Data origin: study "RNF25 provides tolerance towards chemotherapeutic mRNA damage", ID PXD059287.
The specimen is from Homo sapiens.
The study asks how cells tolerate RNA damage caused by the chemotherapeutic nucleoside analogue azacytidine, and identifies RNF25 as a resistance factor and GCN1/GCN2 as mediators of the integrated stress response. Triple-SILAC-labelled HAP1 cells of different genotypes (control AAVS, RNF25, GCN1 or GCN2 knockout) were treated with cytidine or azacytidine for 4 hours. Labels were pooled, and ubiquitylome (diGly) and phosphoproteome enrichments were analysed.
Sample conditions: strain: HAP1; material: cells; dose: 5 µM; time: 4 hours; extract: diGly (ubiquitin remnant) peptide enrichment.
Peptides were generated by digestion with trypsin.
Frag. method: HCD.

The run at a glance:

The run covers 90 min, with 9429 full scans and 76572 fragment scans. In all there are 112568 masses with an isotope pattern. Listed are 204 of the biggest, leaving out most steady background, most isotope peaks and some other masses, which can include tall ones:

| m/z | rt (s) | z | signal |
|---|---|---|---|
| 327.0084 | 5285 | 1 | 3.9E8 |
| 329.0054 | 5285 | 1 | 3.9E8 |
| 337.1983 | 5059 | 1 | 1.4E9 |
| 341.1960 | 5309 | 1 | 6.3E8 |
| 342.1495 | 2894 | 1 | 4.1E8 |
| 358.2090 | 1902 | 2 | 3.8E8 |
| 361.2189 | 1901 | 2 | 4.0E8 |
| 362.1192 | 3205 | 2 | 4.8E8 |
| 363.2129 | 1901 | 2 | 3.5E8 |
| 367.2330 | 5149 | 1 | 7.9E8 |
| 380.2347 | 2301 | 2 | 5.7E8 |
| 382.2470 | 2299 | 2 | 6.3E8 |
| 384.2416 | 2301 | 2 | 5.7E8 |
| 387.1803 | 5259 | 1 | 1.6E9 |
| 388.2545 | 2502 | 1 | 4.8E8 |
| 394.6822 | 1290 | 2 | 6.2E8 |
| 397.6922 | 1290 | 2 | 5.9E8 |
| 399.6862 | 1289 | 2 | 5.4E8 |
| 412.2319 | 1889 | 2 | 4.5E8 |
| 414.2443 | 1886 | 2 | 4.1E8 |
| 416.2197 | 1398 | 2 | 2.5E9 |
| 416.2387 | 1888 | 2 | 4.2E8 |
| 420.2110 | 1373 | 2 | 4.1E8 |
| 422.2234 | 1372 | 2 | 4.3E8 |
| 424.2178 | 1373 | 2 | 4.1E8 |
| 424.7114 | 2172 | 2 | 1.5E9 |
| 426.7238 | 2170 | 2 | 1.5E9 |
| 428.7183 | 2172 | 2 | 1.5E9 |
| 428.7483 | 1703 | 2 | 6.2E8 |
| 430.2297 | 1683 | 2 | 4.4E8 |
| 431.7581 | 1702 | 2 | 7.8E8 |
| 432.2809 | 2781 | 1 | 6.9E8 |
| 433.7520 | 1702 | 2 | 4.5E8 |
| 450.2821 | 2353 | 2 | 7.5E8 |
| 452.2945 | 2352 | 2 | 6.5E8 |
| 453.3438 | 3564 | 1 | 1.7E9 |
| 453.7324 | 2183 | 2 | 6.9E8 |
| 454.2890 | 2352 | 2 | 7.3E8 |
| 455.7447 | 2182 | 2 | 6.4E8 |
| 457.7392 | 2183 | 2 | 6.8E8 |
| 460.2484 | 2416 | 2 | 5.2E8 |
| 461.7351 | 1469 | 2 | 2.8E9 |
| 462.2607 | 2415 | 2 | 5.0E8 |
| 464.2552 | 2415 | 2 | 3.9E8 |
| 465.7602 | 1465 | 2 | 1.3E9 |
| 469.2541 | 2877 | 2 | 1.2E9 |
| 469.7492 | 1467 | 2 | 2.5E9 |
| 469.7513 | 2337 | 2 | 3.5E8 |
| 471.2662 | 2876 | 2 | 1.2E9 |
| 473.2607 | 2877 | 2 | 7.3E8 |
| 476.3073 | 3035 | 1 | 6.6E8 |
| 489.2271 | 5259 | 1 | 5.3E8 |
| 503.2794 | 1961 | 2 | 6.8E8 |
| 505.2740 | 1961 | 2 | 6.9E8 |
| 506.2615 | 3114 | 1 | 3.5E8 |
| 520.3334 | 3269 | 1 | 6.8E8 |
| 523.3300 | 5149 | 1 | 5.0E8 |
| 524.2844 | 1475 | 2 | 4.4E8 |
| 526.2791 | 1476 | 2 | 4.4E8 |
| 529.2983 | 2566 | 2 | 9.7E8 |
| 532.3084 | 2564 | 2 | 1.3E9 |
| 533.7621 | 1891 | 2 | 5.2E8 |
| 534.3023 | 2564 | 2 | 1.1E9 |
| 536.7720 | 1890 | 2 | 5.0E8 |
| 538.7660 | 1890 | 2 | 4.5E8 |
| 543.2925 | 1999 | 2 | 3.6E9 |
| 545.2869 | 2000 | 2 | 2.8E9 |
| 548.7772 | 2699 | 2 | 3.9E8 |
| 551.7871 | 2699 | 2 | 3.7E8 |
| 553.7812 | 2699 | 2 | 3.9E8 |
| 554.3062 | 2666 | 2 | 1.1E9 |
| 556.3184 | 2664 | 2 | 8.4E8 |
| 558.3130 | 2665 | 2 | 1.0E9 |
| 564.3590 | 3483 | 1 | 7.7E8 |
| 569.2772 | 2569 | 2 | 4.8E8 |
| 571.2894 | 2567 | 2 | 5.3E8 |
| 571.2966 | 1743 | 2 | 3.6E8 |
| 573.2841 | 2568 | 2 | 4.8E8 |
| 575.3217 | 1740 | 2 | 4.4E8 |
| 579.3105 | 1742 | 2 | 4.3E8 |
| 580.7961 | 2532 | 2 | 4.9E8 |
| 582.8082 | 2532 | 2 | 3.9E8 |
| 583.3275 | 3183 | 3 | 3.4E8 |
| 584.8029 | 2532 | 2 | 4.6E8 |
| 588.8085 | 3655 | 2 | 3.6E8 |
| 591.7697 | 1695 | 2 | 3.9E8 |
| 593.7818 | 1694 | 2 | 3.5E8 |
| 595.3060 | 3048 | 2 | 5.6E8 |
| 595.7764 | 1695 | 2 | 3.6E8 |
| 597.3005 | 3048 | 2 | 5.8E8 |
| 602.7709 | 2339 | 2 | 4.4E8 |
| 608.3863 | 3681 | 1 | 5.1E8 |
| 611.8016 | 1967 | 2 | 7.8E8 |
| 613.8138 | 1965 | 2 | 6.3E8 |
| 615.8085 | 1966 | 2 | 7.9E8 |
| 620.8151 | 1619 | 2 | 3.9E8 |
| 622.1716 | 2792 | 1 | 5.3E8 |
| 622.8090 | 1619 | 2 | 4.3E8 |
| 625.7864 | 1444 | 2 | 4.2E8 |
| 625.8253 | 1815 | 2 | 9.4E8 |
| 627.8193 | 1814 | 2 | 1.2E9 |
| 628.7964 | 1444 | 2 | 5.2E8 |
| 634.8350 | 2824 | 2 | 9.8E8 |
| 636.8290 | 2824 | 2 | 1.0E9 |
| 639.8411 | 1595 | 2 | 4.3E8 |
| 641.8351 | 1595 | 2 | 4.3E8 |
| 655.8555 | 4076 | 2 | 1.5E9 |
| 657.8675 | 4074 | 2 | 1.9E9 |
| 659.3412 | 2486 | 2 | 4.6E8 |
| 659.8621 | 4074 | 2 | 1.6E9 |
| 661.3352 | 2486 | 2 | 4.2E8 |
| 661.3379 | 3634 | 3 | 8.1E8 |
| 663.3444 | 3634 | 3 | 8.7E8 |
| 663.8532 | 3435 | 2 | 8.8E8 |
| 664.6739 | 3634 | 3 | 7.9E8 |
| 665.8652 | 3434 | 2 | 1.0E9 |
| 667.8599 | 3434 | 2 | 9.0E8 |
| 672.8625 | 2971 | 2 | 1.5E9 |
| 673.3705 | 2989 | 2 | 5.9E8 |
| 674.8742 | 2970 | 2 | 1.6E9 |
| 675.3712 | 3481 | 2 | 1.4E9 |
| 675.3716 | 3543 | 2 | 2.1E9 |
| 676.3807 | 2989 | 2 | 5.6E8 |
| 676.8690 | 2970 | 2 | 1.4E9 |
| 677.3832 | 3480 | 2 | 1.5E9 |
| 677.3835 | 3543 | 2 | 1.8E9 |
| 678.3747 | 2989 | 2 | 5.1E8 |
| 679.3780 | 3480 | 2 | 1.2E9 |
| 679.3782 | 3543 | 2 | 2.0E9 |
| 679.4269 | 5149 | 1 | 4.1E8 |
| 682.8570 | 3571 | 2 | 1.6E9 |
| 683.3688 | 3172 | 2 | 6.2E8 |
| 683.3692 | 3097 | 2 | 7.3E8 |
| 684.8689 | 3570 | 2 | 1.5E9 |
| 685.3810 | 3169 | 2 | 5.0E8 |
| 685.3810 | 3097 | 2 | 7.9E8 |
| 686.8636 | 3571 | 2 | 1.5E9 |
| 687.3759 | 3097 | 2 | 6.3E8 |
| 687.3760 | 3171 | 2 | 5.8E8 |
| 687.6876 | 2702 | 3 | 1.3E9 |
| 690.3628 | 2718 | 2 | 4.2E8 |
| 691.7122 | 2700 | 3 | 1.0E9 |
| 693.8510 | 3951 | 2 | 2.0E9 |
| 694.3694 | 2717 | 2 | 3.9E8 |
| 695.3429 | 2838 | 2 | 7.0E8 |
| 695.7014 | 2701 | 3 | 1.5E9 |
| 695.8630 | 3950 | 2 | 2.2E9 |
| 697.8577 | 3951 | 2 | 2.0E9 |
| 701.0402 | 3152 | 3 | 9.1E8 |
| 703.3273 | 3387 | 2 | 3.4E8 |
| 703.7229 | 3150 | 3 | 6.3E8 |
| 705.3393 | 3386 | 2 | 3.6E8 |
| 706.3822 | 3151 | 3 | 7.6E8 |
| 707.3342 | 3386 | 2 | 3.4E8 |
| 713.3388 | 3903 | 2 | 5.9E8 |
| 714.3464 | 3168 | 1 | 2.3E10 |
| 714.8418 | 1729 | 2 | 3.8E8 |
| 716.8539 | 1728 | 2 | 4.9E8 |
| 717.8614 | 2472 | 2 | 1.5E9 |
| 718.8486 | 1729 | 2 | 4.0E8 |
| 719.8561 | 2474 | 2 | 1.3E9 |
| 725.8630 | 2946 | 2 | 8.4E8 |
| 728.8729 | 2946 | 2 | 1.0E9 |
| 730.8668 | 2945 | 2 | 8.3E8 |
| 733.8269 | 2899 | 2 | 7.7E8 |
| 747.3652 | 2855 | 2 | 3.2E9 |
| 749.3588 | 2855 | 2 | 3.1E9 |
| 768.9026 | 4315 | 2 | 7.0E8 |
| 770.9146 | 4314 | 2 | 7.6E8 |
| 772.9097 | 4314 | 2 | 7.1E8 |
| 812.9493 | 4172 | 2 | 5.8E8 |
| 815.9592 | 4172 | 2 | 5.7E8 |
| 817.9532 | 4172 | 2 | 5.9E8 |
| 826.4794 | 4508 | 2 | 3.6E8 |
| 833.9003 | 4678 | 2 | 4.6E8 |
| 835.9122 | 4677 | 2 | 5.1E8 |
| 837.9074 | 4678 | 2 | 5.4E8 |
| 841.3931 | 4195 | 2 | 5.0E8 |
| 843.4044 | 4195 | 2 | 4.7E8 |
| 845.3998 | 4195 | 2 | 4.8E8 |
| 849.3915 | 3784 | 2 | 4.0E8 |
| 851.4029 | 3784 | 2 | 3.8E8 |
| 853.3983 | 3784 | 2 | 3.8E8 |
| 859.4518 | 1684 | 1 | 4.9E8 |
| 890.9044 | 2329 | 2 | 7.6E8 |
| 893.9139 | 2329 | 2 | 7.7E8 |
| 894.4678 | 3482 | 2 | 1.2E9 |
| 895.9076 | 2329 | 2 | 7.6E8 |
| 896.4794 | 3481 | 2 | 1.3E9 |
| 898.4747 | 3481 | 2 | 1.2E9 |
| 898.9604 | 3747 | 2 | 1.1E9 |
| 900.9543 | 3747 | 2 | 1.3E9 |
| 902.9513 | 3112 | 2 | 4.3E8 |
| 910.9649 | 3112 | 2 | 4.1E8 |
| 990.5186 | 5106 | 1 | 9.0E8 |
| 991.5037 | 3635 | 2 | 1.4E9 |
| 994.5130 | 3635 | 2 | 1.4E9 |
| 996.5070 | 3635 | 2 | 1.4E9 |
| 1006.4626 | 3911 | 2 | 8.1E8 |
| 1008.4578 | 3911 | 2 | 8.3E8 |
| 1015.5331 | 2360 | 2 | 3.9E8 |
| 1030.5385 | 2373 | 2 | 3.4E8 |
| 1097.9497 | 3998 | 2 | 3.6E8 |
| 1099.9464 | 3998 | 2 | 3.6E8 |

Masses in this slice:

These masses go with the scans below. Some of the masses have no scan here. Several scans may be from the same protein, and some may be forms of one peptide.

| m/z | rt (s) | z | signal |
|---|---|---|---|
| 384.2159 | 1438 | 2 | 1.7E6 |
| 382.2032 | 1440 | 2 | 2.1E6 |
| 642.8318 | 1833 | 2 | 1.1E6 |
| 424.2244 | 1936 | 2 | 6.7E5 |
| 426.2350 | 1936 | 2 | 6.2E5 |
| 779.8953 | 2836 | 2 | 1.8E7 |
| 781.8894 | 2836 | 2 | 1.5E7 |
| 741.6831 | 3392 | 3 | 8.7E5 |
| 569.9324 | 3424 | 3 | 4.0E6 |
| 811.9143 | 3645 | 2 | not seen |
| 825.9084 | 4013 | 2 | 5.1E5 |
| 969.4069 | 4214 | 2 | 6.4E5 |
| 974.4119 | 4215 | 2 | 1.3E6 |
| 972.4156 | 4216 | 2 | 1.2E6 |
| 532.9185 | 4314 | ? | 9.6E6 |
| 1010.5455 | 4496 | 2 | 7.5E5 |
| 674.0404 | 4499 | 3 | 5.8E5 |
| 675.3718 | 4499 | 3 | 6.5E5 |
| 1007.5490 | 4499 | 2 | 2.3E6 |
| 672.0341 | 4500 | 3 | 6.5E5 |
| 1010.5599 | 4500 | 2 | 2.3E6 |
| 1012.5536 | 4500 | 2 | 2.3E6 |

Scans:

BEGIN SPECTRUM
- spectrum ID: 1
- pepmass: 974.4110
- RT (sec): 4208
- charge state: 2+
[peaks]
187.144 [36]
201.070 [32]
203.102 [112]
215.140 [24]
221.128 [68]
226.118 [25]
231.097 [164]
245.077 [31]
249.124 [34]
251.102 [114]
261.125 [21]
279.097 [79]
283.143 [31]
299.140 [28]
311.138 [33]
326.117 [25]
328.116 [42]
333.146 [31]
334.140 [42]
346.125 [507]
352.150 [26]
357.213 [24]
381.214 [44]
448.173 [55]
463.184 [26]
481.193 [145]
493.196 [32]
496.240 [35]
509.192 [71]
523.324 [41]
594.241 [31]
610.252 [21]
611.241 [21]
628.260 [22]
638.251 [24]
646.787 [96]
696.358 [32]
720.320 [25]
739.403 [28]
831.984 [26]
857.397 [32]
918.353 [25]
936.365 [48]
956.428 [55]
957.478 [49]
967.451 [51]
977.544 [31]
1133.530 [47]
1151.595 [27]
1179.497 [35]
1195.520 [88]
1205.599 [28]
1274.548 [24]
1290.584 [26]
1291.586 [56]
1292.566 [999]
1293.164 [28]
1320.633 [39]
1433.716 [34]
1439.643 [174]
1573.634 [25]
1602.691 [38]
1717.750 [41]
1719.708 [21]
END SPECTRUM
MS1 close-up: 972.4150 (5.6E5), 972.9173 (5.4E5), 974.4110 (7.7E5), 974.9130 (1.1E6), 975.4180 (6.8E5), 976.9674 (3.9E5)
What it could be:
#1 TEDYFPC[+125.0477]C[+125.0477]SER[+10.0083]PQL (very likely)
From: Biogenesis of lysosome-related organelles complex 1 subunit 4 (BLOC1S4, Q9NUP1)
Assignments:
357.213  y3
523.324  y4
739.403  y6
967.451  y7
1195.520  y8
1292.566  y9
646.787  y9++
1439.643  y10
720.320  y10++
1602.691  y11
1717.750  y12
231.097  b2
346.125  b3
509.192  b4
1274.548  y9-H2O
328.116  b3-H2O
638.251  b5-H2O
203.102  a2
481.193  a4
226.118  internal-PQ
245.077  internal-ED
251.102  internal-DY-CO
279.097  internal-DY
283.143  internal-YF-CO
311.138  internal-YF
326.117  internal-PC[+125.0477]
936.365  internal-PC[+125.0477]C[+125.0477]SER[+10.0083]

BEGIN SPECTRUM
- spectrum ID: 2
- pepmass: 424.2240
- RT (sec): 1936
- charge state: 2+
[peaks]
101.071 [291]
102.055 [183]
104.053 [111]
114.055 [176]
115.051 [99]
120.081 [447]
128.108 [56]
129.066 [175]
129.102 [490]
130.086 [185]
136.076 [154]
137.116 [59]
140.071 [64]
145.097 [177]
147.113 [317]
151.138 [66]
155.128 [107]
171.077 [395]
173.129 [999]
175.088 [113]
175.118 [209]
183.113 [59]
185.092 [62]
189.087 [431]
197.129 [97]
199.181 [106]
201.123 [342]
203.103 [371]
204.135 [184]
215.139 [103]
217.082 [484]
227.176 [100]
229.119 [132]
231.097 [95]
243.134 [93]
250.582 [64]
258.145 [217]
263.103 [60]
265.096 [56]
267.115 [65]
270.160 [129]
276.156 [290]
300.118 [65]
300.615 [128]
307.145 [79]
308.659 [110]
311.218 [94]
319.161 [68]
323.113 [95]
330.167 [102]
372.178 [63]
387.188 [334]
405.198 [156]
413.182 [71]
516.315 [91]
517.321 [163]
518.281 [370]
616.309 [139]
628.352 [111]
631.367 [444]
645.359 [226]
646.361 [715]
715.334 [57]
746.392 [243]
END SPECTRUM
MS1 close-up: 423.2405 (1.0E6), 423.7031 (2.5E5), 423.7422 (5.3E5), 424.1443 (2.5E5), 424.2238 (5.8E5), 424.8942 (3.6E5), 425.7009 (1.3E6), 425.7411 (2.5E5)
What it could be:
#1 TDLLEEK (long shot)
#2 TDLIEEK (long shot)
#3 TDILEEK (long shot)
The I/L forms fit the peaks equally well.
From: DNA repair protein REV1 (REV1, Q9UBZ9) (or a close relative)
Assignments (top candidate):
147.113  y1
276.156  y2
405.198  y3
518.281  y4
631.367  y5
746.392  y6
217.082  b2
330.167  b3
129.102  y1-H2O
130.086  y1-NH3
258.145  y2-H2O
387.188  y3-H2O
189.087  a2
372.178  internal-LEE
102.055  immonium E

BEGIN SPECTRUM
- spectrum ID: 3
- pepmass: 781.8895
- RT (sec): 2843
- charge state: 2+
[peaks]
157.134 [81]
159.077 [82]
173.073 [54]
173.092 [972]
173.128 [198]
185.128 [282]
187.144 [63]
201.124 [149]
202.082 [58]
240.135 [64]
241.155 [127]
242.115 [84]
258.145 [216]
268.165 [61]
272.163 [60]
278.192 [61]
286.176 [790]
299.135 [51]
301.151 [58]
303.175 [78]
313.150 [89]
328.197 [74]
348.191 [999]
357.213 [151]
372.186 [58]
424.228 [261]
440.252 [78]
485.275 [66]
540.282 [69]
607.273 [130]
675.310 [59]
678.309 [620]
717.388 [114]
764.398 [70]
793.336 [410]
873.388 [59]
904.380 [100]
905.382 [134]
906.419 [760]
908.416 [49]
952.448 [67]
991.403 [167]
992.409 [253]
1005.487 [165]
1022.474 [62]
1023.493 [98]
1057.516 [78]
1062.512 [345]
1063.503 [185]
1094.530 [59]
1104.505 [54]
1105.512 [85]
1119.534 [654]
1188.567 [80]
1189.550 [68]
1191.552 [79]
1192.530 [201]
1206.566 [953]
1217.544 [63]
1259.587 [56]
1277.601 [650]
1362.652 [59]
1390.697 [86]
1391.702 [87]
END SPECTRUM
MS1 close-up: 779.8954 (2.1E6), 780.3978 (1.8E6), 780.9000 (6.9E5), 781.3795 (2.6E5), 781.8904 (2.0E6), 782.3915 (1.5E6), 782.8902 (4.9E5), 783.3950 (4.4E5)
What it could be:
#1 TALASGGVLDASGDYR[Label:13C(6)15N(4)] (near certain)
From: Beta-1,4-glucuronyltransferase 1 (B4GAT1, O43505)
Assignments:
185.128  y1
348.191  y2
607.273  y5
678.309  y6
793.336  y7
906.419  y8
1005.487  y9
1062.512  y10
1119.534  y11
1206.566  y12
1277.601  y13
1390.697  y14
173.092  b2
286.176  b3
357.213  b4
1259.587  y13-H2O
268.165  b3-H2O
540.282  b7-H2O
159.077  internal-AS
202.082  internal-SGG
272.163  internal-LAS
301.151  internal-SGGV
1391.702  y14 13C

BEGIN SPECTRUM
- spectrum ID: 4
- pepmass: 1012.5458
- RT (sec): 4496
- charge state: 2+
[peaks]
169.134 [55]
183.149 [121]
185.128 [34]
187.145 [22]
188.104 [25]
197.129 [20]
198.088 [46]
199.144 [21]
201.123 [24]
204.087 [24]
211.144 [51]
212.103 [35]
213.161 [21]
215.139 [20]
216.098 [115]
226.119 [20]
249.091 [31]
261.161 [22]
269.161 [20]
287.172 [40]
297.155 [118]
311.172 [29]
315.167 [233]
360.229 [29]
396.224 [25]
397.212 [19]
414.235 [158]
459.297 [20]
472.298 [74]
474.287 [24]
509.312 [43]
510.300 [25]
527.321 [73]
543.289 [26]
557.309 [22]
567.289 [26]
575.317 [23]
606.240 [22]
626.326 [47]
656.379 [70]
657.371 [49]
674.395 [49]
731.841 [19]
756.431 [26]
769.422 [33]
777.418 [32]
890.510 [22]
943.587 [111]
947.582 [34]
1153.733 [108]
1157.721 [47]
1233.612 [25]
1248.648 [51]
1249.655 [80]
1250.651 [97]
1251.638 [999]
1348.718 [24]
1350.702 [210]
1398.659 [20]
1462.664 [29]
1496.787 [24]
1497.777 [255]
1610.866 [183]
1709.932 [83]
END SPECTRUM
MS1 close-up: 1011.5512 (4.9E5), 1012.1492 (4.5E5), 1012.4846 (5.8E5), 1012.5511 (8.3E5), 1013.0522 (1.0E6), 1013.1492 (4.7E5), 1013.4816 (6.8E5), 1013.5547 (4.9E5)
What it could be:
#1 NTVVLFVPQQEAWVVER[Label:13C(6)15N(4)] (near certain)
From: Stomatin-like protein 2, mitochondrial (STOML2, Q9UJZ1)
Assignments:
185.128  y1
769.422  y6
1251.638  y10
626.326  y10++
1350.702  y11
1497.777  y12
1610.866  y13
1709.932  y14
216.098  b2
315.167  b3
414.235  b4
527.321  b5
674.395  b6
198.088  b2-H2O
297.155  b3-H2O
396.224  b4-H2O
397.212  b4-NH3
509.312  b5-H2O
656.379  b6-H2O
756.431  b7-NH3
188.104  a2
287.172  a3
169.134  internal-VP-CO
197.129  internal-VP
199.144  internal-VV
201.123  internal-TV
213.161  internal-VL
226.119  internal-PQ
261.161  internal-LF
360.229  internal-VLF
459.297  internal-VVLF

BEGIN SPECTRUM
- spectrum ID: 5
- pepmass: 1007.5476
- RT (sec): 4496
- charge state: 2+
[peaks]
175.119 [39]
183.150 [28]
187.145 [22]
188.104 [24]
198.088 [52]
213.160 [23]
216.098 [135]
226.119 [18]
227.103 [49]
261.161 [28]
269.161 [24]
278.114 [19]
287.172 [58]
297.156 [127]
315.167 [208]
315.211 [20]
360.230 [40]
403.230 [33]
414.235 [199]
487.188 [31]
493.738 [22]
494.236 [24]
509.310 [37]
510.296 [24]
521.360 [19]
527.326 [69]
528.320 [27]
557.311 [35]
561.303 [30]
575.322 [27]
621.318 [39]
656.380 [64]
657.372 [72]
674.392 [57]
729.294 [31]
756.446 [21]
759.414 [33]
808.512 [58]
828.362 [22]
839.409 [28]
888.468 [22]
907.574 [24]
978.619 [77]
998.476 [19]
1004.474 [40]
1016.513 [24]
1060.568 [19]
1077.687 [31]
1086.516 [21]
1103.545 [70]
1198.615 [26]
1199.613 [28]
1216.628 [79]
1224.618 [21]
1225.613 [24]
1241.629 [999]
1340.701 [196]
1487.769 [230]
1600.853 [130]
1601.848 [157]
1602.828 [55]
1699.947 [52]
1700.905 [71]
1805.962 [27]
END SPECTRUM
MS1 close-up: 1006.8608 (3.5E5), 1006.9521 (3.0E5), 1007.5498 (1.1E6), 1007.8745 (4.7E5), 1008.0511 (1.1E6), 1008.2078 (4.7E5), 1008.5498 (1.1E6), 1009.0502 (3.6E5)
Relative to scan 4, this peptide measures about 10.00 Da lighter. The peaks in common include scan 4's b2, b3, b4, b5 and b6. Shifted by that mass, divided by the ion's charge: that scan's y6 to 759.414, y10 to 1241.629, y10++ to 621.318, y11 to 1340.701, y12 to 1487.769.
What it could be:
#1 NTVVLFVPQQEAWVVER (near certain)
From: Stomatin-like protein 2, mitochondrial (STOML2, Q9UJZ1)
Assignments:
175.119  y1
403.230  y3
759.414  y6
888.468  y7
1016.513  y8
1241.629  y10
621.318  y10++
1340.701  y11
1487.769  y12
1600.853  y13
216.098  b2
315.167  b3
414.235  b4
527.326  b5
674.392  b6
198.088  b2-H2O
297.156  b3-H2O
509.310  b5-H2O
510.296  b5-NH3
656.380  b6-H2O
188.104  a2
287.172  a3
213.160  internal-VL
226.119  internal-PQ
261.161  internal-LF
360.230  internal-VLF
1601.848  y13 13C

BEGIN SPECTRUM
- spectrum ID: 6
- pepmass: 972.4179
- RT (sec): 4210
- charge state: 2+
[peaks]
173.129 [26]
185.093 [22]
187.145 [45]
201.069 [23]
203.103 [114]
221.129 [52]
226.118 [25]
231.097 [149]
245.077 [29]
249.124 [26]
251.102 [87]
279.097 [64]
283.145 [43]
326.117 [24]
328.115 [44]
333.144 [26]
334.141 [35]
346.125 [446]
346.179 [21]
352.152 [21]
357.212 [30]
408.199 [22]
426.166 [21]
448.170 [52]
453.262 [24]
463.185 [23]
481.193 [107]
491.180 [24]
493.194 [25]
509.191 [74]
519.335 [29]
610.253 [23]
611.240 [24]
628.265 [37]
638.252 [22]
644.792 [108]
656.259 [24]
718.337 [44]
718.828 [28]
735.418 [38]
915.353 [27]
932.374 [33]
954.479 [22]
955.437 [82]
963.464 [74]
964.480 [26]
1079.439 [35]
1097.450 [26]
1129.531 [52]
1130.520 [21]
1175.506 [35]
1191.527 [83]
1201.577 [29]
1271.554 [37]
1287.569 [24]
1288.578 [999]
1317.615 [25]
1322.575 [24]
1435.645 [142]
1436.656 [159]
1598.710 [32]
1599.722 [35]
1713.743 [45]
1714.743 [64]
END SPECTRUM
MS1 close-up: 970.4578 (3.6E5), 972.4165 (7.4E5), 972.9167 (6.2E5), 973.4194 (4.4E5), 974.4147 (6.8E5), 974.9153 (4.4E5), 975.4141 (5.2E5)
Against scan 1, the neutral mass is about 3.99 Da lighter. Shared peaks include scan 1's b2, b3, b4 and y3. Shifted by that mass: scan 1's y4 to 519.335, y6 to 735.418, y7 to 963.464, y8 to 1191.527, y9 to 1288.578.
What it could be:
#1 TEDYFPC[+125.0477]C[+125.0477]SER[+6.0201]PQL (very likely)
From: Biogenesis of lysosome-related organelles complex 1 subunit 4 (BLOC1S4, Q9NUP1)
Assignments:
357.212  y3
519.335  y4
735.418  y6
963.464  y7
1191.527  y8
1288.578  y9
644.792  y9++
1435.645  y10
718.337  y10++
1598.710  y11
1713.743  y12
231.097  b2
346.125  b3
509.191  b4
656.259  b5
1271.554  y9-NH3
328.115  b3-H2O
491.180  b4-H2O
638.252  b5-H2O
203.103  a2
481.193  a4
628.265  a5
226.118  internal-PQ
245.077  internal-ED
251.102  internal-DY-CO
279.097  internal-DY
326.117  internal-PC[+125.0477]
426.166  internal-DYF
932.374  internal-PC[+125.0477]C[+125.0477]SER[+6.0201]
1436.656  y10 13C
1599.722  y11 13C
1714.743  y12 13C

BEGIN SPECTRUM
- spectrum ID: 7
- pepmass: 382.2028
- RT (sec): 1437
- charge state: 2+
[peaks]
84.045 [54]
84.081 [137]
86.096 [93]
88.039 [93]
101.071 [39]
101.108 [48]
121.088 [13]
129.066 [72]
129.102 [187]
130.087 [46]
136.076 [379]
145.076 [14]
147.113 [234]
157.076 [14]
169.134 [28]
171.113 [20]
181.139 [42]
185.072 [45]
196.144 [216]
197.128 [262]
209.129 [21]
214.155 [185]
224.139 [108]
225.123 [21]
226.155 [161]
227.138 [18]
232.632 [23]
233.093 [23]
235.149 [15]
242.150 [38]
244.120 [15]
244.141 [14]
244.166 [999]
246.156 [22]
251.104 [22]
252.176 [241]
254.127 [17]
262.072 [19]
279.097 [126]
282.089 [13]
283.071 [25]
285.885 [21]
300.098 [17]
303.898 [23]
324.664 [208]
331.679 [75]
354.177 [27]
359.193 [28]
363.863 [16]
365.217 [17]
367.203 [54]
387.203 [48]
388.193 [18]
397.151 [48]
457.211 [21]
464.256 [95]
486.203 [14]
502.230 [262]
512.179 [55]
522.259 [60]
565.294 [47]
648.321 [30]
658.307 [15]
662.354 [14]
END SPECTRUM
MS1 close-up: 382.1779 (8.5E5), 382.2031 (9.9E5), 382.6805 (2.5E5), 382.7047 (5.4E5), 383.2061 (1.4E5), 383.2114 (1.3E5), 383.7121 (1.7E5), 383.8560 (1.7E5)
What it could be:
#1 TPAEFAK (very likely)
From: DNA-directed RNA polymerase III subunit RPC2 (POLR3B, Q9NW08)
Assignments:
147.113  y1
365.217  y3
565.294  y5
662.354  y6
331.679  y6++
129.102  y1-H2O
130.087  y1-NH3
171.113  a2
242.150  a3
84.045  immonium E-H2O
84.081  immonium K-NH3
101.108  immonium K

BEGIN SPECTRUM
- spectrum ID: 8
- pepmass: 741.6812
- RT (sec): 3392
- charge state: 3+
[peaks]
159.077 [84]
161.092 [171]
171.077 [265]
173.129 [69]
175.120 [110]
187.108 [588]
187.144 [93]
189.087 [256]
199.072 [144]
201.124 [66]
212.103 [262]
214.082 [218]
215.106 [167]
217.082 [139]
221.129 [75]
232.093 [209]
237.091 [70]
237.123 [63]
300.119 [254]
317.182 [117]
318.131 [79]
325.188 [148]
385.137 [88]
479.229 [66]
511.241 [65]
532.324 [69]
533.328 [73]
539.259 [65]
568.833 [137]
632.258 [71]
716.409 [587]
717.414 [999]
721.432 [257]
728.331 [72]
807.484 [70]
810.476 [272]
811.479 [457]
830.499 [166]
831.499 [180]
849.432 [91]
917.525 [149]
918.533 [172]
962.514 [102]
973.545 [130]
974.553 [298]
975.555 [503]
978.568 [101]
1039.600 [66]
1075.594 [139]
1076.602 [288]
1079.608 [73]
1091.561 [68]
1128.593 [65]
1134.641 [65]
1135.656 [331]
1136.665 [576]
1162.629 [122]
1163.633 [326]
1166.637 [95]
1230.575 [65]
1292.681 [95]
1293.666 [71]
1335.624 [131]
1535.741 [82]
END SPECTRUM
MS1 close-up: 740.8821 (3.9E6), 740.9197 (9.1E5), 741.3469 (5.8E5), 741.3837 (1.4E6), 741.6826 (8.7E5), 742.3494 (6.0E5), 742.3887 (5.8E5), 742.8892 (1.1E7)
What it could be:
#1 DVQGTDASLDEELDRVK[GG]MS picked at isotope +1 (very likely)
From: Stomatin-like protein 2, mitochondrial (STOML2, Q9UJZ1)
Assignments:
237.091  y2
479.229  y3
849.432  y6
962.514  y7
1091.561  y8
1335.624  y10
1535.741  y12
215.106  b2
187.108  a2

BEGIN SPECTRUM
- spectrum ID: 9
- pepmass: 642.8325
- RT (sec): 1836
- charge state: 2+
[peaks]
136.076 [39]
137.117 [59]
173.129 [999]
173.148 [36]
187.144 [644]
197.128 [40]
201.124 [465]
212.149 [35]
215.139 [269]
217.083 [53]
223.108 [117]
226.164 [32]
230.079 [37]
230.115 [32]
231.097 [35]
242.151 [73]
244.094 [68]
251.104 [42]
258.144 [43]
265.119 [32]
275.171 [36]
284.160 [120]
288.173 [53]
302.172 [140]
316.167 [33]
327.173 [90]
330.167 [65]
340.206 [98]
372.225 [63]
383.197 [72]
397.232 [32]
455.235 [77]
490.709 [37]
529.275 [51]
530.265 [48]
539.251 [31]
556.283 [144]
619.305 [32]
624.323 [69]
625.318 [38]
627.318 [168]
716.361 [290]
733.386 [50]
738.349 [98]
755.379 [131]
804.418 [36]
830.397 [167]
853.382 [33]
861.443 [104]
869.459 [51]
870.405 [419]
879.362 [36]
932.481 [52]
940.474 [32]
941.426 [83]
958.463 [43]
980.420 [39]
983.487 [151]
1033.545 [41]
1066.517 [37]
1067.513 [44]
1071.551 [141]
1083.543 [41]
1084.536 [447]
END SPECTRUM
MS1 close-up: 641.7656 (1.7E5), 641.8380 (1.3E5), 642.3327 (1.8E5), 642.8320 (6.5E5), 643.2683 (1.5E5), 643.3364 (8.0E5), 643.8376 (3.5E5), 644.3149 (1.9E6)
What it could be:
#1 TVTLDQATDNAK[Label:13C(6)15N(2)] (near certain)
From: DNA repair protein REV1 (REV1, Q9UBZ9)
Assignments:
226.164  y2
340.206  y3
455.235  y4
556.283  y5
627.318  y6
755.379  y7
870.405  y8
983.487  y9
1084.536  y10
201.124  b2
302.172  b3
137.117  y1-H2O
539.251  y5-NH3
738.349  y7-NH3
853.382  y8-NH3
1066.517  y10-H2O
1067.513  y10-NH3
284.160  b3-H2O
173.129  a2
187.144  internal-TL-CO
197.128  internal-TL-H2O
215.139  internal-TL
217.083  internal-TD
230.079  internal-DN
244.094  internal-DQ
330.167  internal-TLD

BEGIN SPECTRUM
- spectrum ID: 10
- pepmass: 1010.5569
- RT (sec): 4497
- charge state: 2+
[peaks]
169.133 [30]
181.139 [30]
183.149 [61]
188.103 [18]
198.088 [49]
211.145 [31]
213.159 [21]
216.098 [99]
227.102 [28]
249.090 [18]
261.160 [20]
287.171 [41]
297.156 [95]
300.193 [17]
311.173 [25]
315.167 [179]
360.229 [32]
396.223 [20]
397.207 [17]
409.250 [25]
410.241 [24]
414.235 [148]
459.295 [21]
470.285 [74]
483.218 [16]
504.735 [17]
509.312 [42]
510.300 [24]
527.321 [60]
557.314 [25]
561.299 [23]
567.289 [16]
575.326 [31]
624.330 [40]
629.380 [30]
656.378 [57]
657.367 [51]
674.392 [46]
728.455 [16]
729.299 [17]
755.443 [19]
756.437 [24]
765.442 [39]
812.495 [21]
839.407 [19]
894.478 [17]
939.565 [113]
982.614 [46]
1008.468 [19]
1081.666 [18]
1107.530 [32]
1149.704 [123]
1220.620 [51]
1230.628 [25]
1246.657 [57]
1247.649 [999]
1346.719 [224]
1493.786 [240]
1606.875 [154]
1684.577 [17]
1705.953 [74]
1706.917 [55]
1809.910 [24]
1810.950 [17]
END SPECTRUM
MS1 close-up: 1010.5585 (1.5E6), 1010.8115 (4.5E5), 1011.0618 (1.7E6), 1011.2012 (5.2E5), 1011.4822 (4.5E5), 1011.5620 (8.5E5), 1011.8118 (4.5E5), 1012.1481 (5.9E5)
Compared with scan 5, this peptide measures about 6.02 Da heavier. Shared peaks include scan 5's b2, b3, b4, b5 and b6. Shifted by that mass: that scan's y1 to 181.139, y3 to 409.250, y6 to 765.442, y7 to 894.478, y10 to 1247.649.
What it could be:
#1 NTVVLFVPQQEAWVVER[Label:13C(6)] (near certain)
From: Stomatin-like protein 2, mitochondrial (STOML2, Q9UJZ1)
Assignments:
181.139  y1
409.250  y3
765.442  y6
894.478  y7
1247.649  y10
624.330  y10++
1346.719  y11
1493.786  y12
1606.875  y13
1705.953  y14
216.098  b2
315.167  b3
414.235  b4
527.321  b5
674.392  b6
567.289  y9-NH3++
1230.628  y10-NH3
198.088  b2-H2O
297.156  b3-H2O
396.223  b4-H2O
397.207  b4-NH3
509.312  b5-H2O
510.300  b5-NH3
656.378  b6-H2O
657.367  b6-NH3
755.443  b7-H2O
756.437  b7-NH3
188.103  a2
287.171  a3
213.159  internal-VL
261.160  internal-LF
300.193  internal-TVV
360.229  internal-VLF
459.295  internal-VVLF
483.218  internal-PQQE

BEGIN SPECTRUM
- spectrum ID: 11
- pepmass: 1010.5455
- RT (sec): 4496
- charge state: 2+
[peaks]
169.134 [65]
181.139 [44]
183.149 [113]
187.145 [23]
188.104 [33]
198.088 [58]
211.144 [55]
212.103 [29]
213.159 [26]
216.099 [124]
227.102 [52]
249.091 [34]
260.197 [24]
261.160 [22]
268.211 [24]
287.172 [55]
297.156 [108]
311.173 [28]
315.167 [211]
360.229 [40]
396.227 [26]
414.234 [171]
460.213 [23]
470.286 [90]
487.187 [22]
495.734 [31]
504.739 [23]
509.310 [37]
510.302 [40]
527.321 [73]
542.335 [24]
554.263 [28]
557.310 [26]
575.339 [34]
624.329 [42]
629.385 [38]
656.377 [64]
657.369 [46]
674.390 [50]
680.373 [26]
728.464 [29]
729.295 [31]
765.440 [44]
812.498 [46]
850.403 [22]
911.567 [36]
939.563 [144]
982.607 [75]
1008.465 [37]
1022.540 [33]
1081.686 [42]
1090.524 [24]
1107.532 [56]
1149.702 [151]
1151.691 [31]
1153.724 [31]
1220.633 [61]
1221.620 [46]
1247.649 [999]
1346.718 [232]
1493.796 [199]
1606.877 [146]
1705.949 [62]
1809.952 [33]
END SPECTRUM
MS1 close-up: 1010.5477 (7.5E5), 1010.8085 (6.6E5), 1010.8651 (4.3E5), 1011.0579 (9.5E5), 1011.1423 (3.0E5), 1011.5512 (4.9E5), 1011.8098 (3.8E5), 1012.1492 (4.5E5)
Same precursor as scan 10 and at about the same time. The peaks in common include that scan's y1, y6, y10, y10++, y11, y12, y13 and y14.
What it could be:
#1 NTVVLFVPQQEAWVVER[Label:13C(6)] (very likely)
From: Stomatin-like protein 2, mitochondrial (STOML2, Q9UJZ1)
Assignments:
181.139  y1
765.440  y6
1022.540  y8
1247.649  y10
624.329  y10++
1346.718  y11
1493.796  y12
1606.877  y13
1705.949  y14
216.099  b2
315.167  b3
414.234  b4
527.321  b5
674.390  b6
198.088  b2-H2O
297.156  b3-H2O
396.227  b4-H2O
509.310  b5-H2O
656.377  b6-H2O
657.369  b6-NH3
188.104  a2
287.172  a3
213.159  internal-VL
261.160  internal-LF
360.229  internal-VLF
554.263  internal-PQQEA

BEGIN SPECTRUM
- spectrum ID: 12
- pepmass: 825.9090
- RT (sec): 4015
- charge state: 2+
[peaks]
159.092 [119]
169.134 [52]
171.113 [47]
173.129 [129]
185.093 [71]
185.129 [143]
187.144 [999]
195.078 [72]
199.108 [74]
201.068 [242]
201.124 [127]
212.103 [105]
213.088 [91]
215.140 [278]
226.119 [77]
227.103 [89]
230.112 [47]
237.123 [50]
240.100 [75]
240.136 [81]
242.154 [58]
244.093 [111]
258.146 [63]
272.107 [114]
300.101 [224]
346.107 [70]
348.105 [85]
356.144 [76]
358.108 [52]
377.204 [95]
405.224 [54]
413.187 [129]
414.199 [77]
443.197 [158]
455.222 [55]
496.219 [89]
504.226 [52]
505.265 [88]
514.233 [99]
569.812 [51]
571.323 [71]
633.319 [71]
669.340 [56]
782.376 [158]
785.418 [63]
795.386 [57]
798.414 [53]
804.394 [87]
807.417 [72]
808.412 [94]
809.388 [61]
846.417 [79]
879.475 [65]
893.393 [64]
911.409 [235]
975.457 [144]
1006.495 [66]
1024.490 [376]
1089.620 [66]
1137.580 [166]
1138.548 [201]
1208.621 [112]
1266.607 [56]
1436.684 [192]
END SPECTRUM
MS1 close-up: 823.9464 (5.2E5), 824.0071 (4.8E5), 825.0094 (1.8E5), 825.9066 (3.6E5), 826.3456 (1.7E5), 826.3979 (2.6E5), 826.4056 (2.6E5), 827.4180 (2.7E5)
What it could be:
#1 TIC[+125.0477]AILENYQTEK (very likely)
From: Serine--tRNA ligase, cytoplasmic (SARS1, P49591)
Assignments:
377.204  y3
505.265  y4
782.376  y6
911.409  y7
1024.490  y8
1137.580  y9
1208.621  y10
1436.684  y11
215.140  b2
443.197  b3
514.233  b4
258.146  y2-H2O
893.393  y7-H2O
1006.495  y8-H2O
496.219  b4-H2O
187.144  a2
185.129  internal-AI
244.093  internal-EN
272.107  internal-C[+125.0477]A-CO
300.101  internal-C[+125.0477]A
413.187  internal-IC[+125.0477]A

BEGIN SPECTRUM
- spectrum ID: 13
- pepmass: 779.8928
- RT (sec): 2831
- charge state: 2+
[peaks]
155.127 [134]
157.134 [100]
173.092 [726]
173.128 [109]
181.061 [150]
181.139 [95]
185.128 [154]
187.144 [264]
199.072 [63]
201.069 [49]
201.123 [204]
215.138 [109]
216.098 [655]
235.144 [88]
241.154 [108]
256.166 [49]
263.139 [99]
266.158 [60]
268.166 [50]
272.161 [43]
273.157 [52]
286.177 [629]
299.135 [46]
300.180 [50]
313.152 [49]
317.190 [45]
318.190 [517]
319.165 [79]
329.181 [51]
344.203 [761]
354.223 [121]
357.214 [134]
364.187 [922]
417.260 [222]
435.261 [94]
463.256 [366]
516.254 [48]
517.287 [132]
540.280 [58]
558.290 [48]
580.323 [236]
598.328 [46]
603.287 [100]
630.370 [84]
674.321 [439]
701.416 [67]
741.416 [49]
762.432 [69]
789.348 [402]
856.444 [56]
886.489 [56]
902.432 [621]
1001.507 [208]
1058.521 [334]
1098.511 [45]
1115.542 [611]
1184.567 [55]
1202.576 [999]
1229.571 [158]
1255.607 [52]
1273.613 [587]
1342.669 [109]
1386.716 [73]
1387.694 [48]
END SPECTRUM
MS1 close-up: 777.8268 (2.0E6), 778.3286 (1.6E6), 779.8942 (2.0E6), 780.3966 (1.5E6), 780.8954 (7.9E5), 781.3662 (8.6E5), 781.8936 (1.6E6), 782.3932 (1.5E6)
Against scan 3, this peptide measures about 3.99 Da lighter. Shared peaks include that scan's b2, b3 and b4. Shifted by that mass: that scan's y1 to 181.139, y2 to 344.203, y5 to 603.287, y6 to 674.321, y7 to 789.348.
What it could be:
#1 TALASGGVLDASGDYR[Label:13C(6)] (near certain)
From: Beta-1,4-glucuronyltransferase 1 (B4GAT1, O43505)
Assignments:
181.139  y1
344.203  y2
516.254  y4
603.287  y5
674.321  y6
789.348  y7
902.432  y8
1001.507  y9
1058.521  y10
1115.542  y11
1202.576  y12
1273.613  y13
173.092  b2
286.177  b3
357.214  b4
558.290  b7
1098.511  y11-NH3
1184.567  y12-H2O
1255.607  y13-H2O
268.166  b3-H2O
540.280  b7-H2O
157.134  internal-AL-CO
185.128  internal-AL
216.098  internal-ASG
256.166  internal-ALA
272.161  internal-LAS
329.181  internal-LASG

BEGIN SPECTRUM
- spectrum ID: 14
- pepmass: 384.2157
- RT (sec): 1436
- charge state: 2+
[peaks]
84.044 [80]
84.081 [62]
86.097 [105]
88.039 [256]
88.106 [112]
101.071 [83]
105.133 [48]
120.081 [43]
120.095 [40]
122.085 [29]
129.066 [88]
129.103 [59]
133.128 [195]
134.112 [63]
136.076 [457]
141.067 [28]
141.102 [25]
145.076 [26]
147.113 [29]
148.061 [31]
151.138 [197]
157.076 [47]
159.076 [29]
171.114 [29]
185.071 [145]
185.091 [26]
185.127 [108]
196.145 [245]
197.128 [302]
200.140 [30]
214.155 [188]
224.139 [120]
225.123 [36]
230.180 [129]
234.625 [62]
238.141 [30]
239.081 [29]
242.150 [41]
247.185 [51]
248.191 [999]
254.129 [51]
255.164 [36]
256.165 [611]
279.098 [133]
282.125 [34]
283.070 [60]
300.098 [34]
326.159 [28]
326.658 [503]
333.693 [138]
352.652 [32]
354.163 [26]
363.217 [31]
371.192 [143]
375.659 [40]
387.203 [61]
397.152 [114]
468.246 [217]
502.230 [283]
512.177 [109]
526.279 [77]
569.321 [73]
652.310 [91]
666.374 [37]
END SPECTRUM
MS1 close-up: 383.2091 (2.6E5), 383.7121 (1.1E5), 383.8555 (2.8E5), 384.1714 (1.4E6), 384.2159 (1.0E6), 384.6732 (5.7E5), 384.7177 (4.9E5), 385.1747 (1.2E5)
What it could be:
#1 TPAEFAK[Label:2H(4)] (toss-up)
From: DNA-directed RNA polymerase III subunit RPC2 (POLR3B, Q9NW08), if the peptide is right
Assignments:
151.138  y1
569.321  y5
666.374  y6
333.693  y6++
133.128  y1-H2O
134.112  y1-NH3
171.114  a2
242.150  a3
84.044  immonium E-H2O
120.081  immonium F

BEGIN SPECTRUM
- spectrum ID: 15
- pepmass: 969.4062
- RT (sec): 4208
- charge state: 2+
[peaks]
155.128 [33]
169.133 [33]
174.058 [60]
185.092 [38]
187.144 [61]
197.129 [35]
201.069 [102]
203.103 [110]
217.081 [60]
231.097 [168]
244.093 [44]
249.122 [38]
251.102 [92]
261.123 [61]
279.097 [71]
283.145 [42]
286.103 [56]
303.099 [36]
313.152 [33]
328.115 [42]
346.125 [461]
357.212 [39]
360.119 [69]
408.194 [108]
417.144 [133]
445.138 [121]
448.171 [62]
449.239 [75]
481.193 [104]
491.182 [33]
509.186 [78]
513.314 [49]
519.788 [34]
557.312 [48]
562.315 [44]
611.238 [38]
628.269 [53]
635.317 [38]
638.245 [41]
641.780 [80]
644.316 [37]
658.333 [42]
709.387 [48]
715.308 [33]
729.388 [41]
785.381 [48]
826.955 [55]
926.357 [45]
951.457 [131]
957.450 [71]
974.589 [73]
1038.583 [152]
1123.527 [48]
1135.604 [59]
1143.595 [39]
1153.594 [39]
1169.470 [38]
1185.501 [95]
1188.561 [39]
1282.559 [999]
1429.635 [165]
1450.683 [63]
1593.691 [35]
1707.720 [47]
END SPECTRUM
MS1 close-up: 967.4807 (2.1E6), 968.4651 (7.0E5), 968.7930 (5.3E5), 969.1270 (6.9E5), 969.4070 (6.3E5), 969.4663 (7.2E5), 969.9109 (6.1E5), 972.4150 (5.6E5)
Against scan 6, this peptide measures about 6.02 Da lighter. Recurring here: scan 6's b2, b3, b4 and y3. Shifted by that mass: scan 6's y4 to 513.314, y6 to 729.388, y7 to 957.450, y8 to 1185.501, y9 to 1282.559.
What it could be:
#1 TEDYFPC[+125.0477]C[+125.0477]SERPQL (very likely)
From: Biogenesis of lysosome-related organelles complex 1 subunit 4 (BLOC1S4, Q9NUP1)
Assignments:
357.212  y3
513.314  y4
729.388  y6
957.450  y7
1185.501  y8
1282.559  y9
641.780  y9++
1429.635  y10
715.308  y10++
1707.720  y12
231.097  b2
346.125  b3
509.186  b4
328.115  b3-H2O
491.182  b4-H2O
638.245  b5-H2O
203.103  a2
481.193  a4
217.081  internal-SE
251.102  internal-DY-CO
279.097  internal-DY
408.194  internal-YFP
445.138  internal-C[+125.0477]SE

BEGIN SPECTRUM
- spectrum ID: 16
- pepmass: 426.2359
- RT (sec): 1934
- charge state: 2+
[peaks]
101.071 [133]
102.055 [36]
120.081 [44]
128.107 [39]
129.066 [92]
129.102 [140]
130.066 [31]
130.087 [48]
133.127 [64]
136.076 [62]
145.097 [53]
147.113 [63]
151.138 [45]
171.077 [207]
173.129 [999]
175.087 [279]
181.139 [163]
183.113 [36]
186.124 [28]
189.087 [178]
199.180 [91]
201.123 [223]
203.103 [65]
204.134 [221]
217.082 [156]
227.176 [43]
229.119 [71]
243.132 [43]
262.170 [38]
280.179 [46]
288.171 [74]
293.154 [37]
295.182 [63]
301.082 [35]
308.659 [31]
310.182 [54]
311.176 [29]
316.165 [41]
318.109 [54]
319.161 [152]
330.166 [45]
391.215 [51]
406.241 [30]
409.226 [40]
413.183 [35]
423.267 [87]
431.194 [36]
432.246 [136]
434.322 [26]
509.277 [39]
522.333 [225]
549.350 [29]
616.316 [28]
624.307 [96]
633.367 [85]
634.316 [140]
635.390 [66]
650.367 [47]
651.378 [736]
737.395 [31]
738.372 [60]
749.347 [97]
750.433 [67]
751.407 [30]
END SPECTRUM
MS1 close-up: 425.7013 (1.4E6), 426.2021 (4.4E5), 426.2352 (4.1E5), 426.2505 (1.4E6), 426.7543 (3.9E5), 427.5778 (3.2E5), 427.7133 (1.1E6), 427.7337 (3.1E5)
What it could be:
#1 TDLIEEK[Label:2H(4)] (toss-up)
#2 TDLLEEK[Label:2H(4)] (long shot)
#3 TDILEEK[Label:2H(4)] (long shot)
The I/L forms fit the peaks equally well.
From: DNA repair protein REV1 (REV1, Q9UBZ9) (or a close relative)
Assignments (top candidate):
151.138  y1
280.179  y2
409.226  y3
635.390  y5
750.433  y6
217.082  b2
330.166  b3
133.127  y1-H2O
262.170  y2-H2O
391.215  y3-H2O
189.087  a2
102.055  immonium E

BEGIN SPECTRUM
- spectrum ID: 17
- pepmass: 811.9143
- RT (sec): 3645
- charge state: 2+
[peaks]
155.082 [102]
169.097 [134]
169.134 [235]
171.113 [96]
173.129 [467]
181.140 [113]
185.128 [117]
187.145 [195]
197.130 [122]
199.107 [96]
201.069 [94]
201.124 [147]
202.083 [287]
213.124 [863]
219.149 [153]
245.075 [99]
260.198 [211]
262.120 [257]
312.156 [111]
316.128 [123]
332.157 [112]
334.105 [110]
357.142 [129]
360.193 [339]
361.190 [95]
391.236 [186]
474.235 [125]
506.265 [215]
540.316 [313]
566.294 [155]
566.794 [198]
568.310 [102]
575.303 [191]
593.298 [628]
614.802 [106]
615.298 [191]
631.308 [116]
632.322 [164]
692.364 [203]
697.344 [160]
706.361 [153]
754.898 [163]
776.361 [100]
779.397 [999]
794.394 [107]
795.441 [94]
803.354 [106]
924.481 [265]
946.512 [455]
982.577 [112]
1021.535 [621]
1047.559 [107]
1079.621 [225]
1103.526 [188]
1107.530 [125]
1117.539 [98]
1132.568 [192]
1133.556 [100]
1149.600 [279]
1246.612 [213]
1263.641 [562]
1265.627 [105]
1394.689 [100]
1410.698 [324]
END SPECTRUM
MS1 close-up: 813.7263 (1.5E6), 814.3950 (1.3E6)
What it could be:
#1 [Acetyl]-AVFNQK[GG]SVSDMIK (near certain)
From: PCNA-interacting partner (PARPBP, Q9NWS1)
Assignments:
260.198  y2
391.236  y3
506.265  y4
593.298  y5
692.364  y6
779.397  y7
1021.535  y8
1149.600  y9
575.303  y9++
1263.641  y10
632.322  y10++
1410.698  y11
213.124  b2
360.193  b3
474.235  b4
1132.568  y9-NH3
566.294  y9-H2O++
566.794  y9-NH3++
1246.612  y10-NH3
697.344  y11-NH3++
185.128  a2
262.120  internal-FN
334.105  internal-SDM
361.190  internal-VFN

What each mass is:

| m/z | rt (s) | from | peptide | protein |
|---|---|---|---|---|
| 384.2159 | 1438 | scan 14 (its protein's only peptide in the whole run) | TPAEFAK[Label:2H(4)] (only a guess) | POLR3B, if the peptide is right (rests on one peptide) |
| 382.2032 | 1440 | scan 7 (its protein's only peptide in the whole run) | TPAEFAK | POLR3B (rests on one peptide) |
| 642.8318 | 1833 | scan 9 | TVTLDQATDNAK[Label:13C(6)15N(2)] | REV1 |
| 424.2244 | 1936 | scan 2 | TDLLEEK (I or L uncertain) | REV1 (or a close relative) |
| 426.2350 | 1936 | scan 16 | TDLIEEK[Label:2H(4)] (I or L uncertain) | REV1 (or a close relative) |
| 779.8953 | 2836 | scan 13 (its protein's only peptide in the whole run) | TALASGGVLDASGDYR[Label:13C(6)] | B4GAT1 (rests on one peptide) |
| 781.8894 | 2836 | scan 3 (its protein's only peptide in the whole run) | TALASGGVLDASGDYR[Label:13C(6)15N(4)] | B4GAT1 (rests on one peptide) |
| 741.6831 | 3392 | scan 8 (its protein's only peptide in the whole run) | DVQGTDASLDEELDRVK[GG]MS picked at isotope +1 | STOML2 (rests on one peptide) |
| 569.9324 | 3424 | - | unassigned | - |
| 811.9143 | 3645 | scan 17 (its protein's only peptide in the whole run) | [Acetyl]-AVFNQK[GG]SVSDMIK | PARPBP (rests on one peptide) |
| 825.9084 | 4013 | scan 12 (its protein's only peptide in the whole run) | TIC[+125.0477]AILENYQTEK | SARS1 (rests on one peptide) |
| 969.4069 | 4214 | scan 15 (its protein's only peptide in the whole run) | TEDYFPC[+125.0477]C[+125.0477]SERPQL | BLOC1S4 (rests on one peptide) |
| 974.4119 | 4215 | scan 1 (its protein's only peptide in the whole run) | TEDYFPC[+125.0477]C[+125.0477]SER[+10.0083]PQL | BLOC1S4 (rests on one peptide) |
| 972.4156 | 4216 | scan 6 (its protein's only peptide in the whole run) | TEDYFPC[+125.0477]C[+125.0477]SER[+6.0201]PQL | BLOC1S4 (rests on one peptide) |
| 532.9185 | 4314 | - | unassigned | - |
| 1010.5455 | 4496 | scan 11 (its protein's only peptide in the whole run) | NTVVLFVPQQEAWVVER[Label:13C(6)] | STOML2 (rests on one peptide) |
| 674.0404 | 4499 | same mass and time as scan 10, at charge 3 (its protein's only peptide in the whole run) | NTVVLFVPQQEAWVVER[Label:13C(6)] | STOML2 (rests on one peptide) |
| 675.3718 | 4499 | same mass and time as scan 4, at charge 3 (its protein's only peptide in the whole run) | NTVVLFVPQQEAWVVER[Label:13C(6)15N(4)] | STOML2 (rests on one peptide) |
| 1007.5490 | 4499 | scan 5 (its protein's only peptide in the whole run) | NTVVLFVPQQEAWVVER | STOML2 (rests on one peptide) |
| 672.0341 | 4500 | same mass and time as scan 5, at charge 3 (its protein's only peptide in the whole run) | NTVVLFVPQQEAWVVER | STOML2 (rests on one peptide) |
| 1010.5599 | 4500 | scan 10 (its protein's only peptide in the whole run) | NTVVLFVPQQEAWVVER[Label:13C(6)] | STOML2 (rests on one peptide) |
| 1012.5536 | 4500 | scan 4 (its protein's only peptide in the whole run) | NTVVLFVPQQEAWVVER[Label:13C(6)15N(4)] | STOML2 (rests on one peptide) |

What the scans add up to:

- Scans 2, 9 and 16: 3 peptides of DNA repair protein REV1 (REV1, Q9UBZ9). These scans cover residues 783-794 and 1195-1201 of its 1251 residues. 2 of the peptides could also come from a close relative.
- Scans 4, 5, 8, 10 and 11: 2 peptides of Stomatin-like protein 2, mitochondrial (STOML2, Q9UJZ1). These scans cover residues 35-51 and 338-356 of its 356 residues.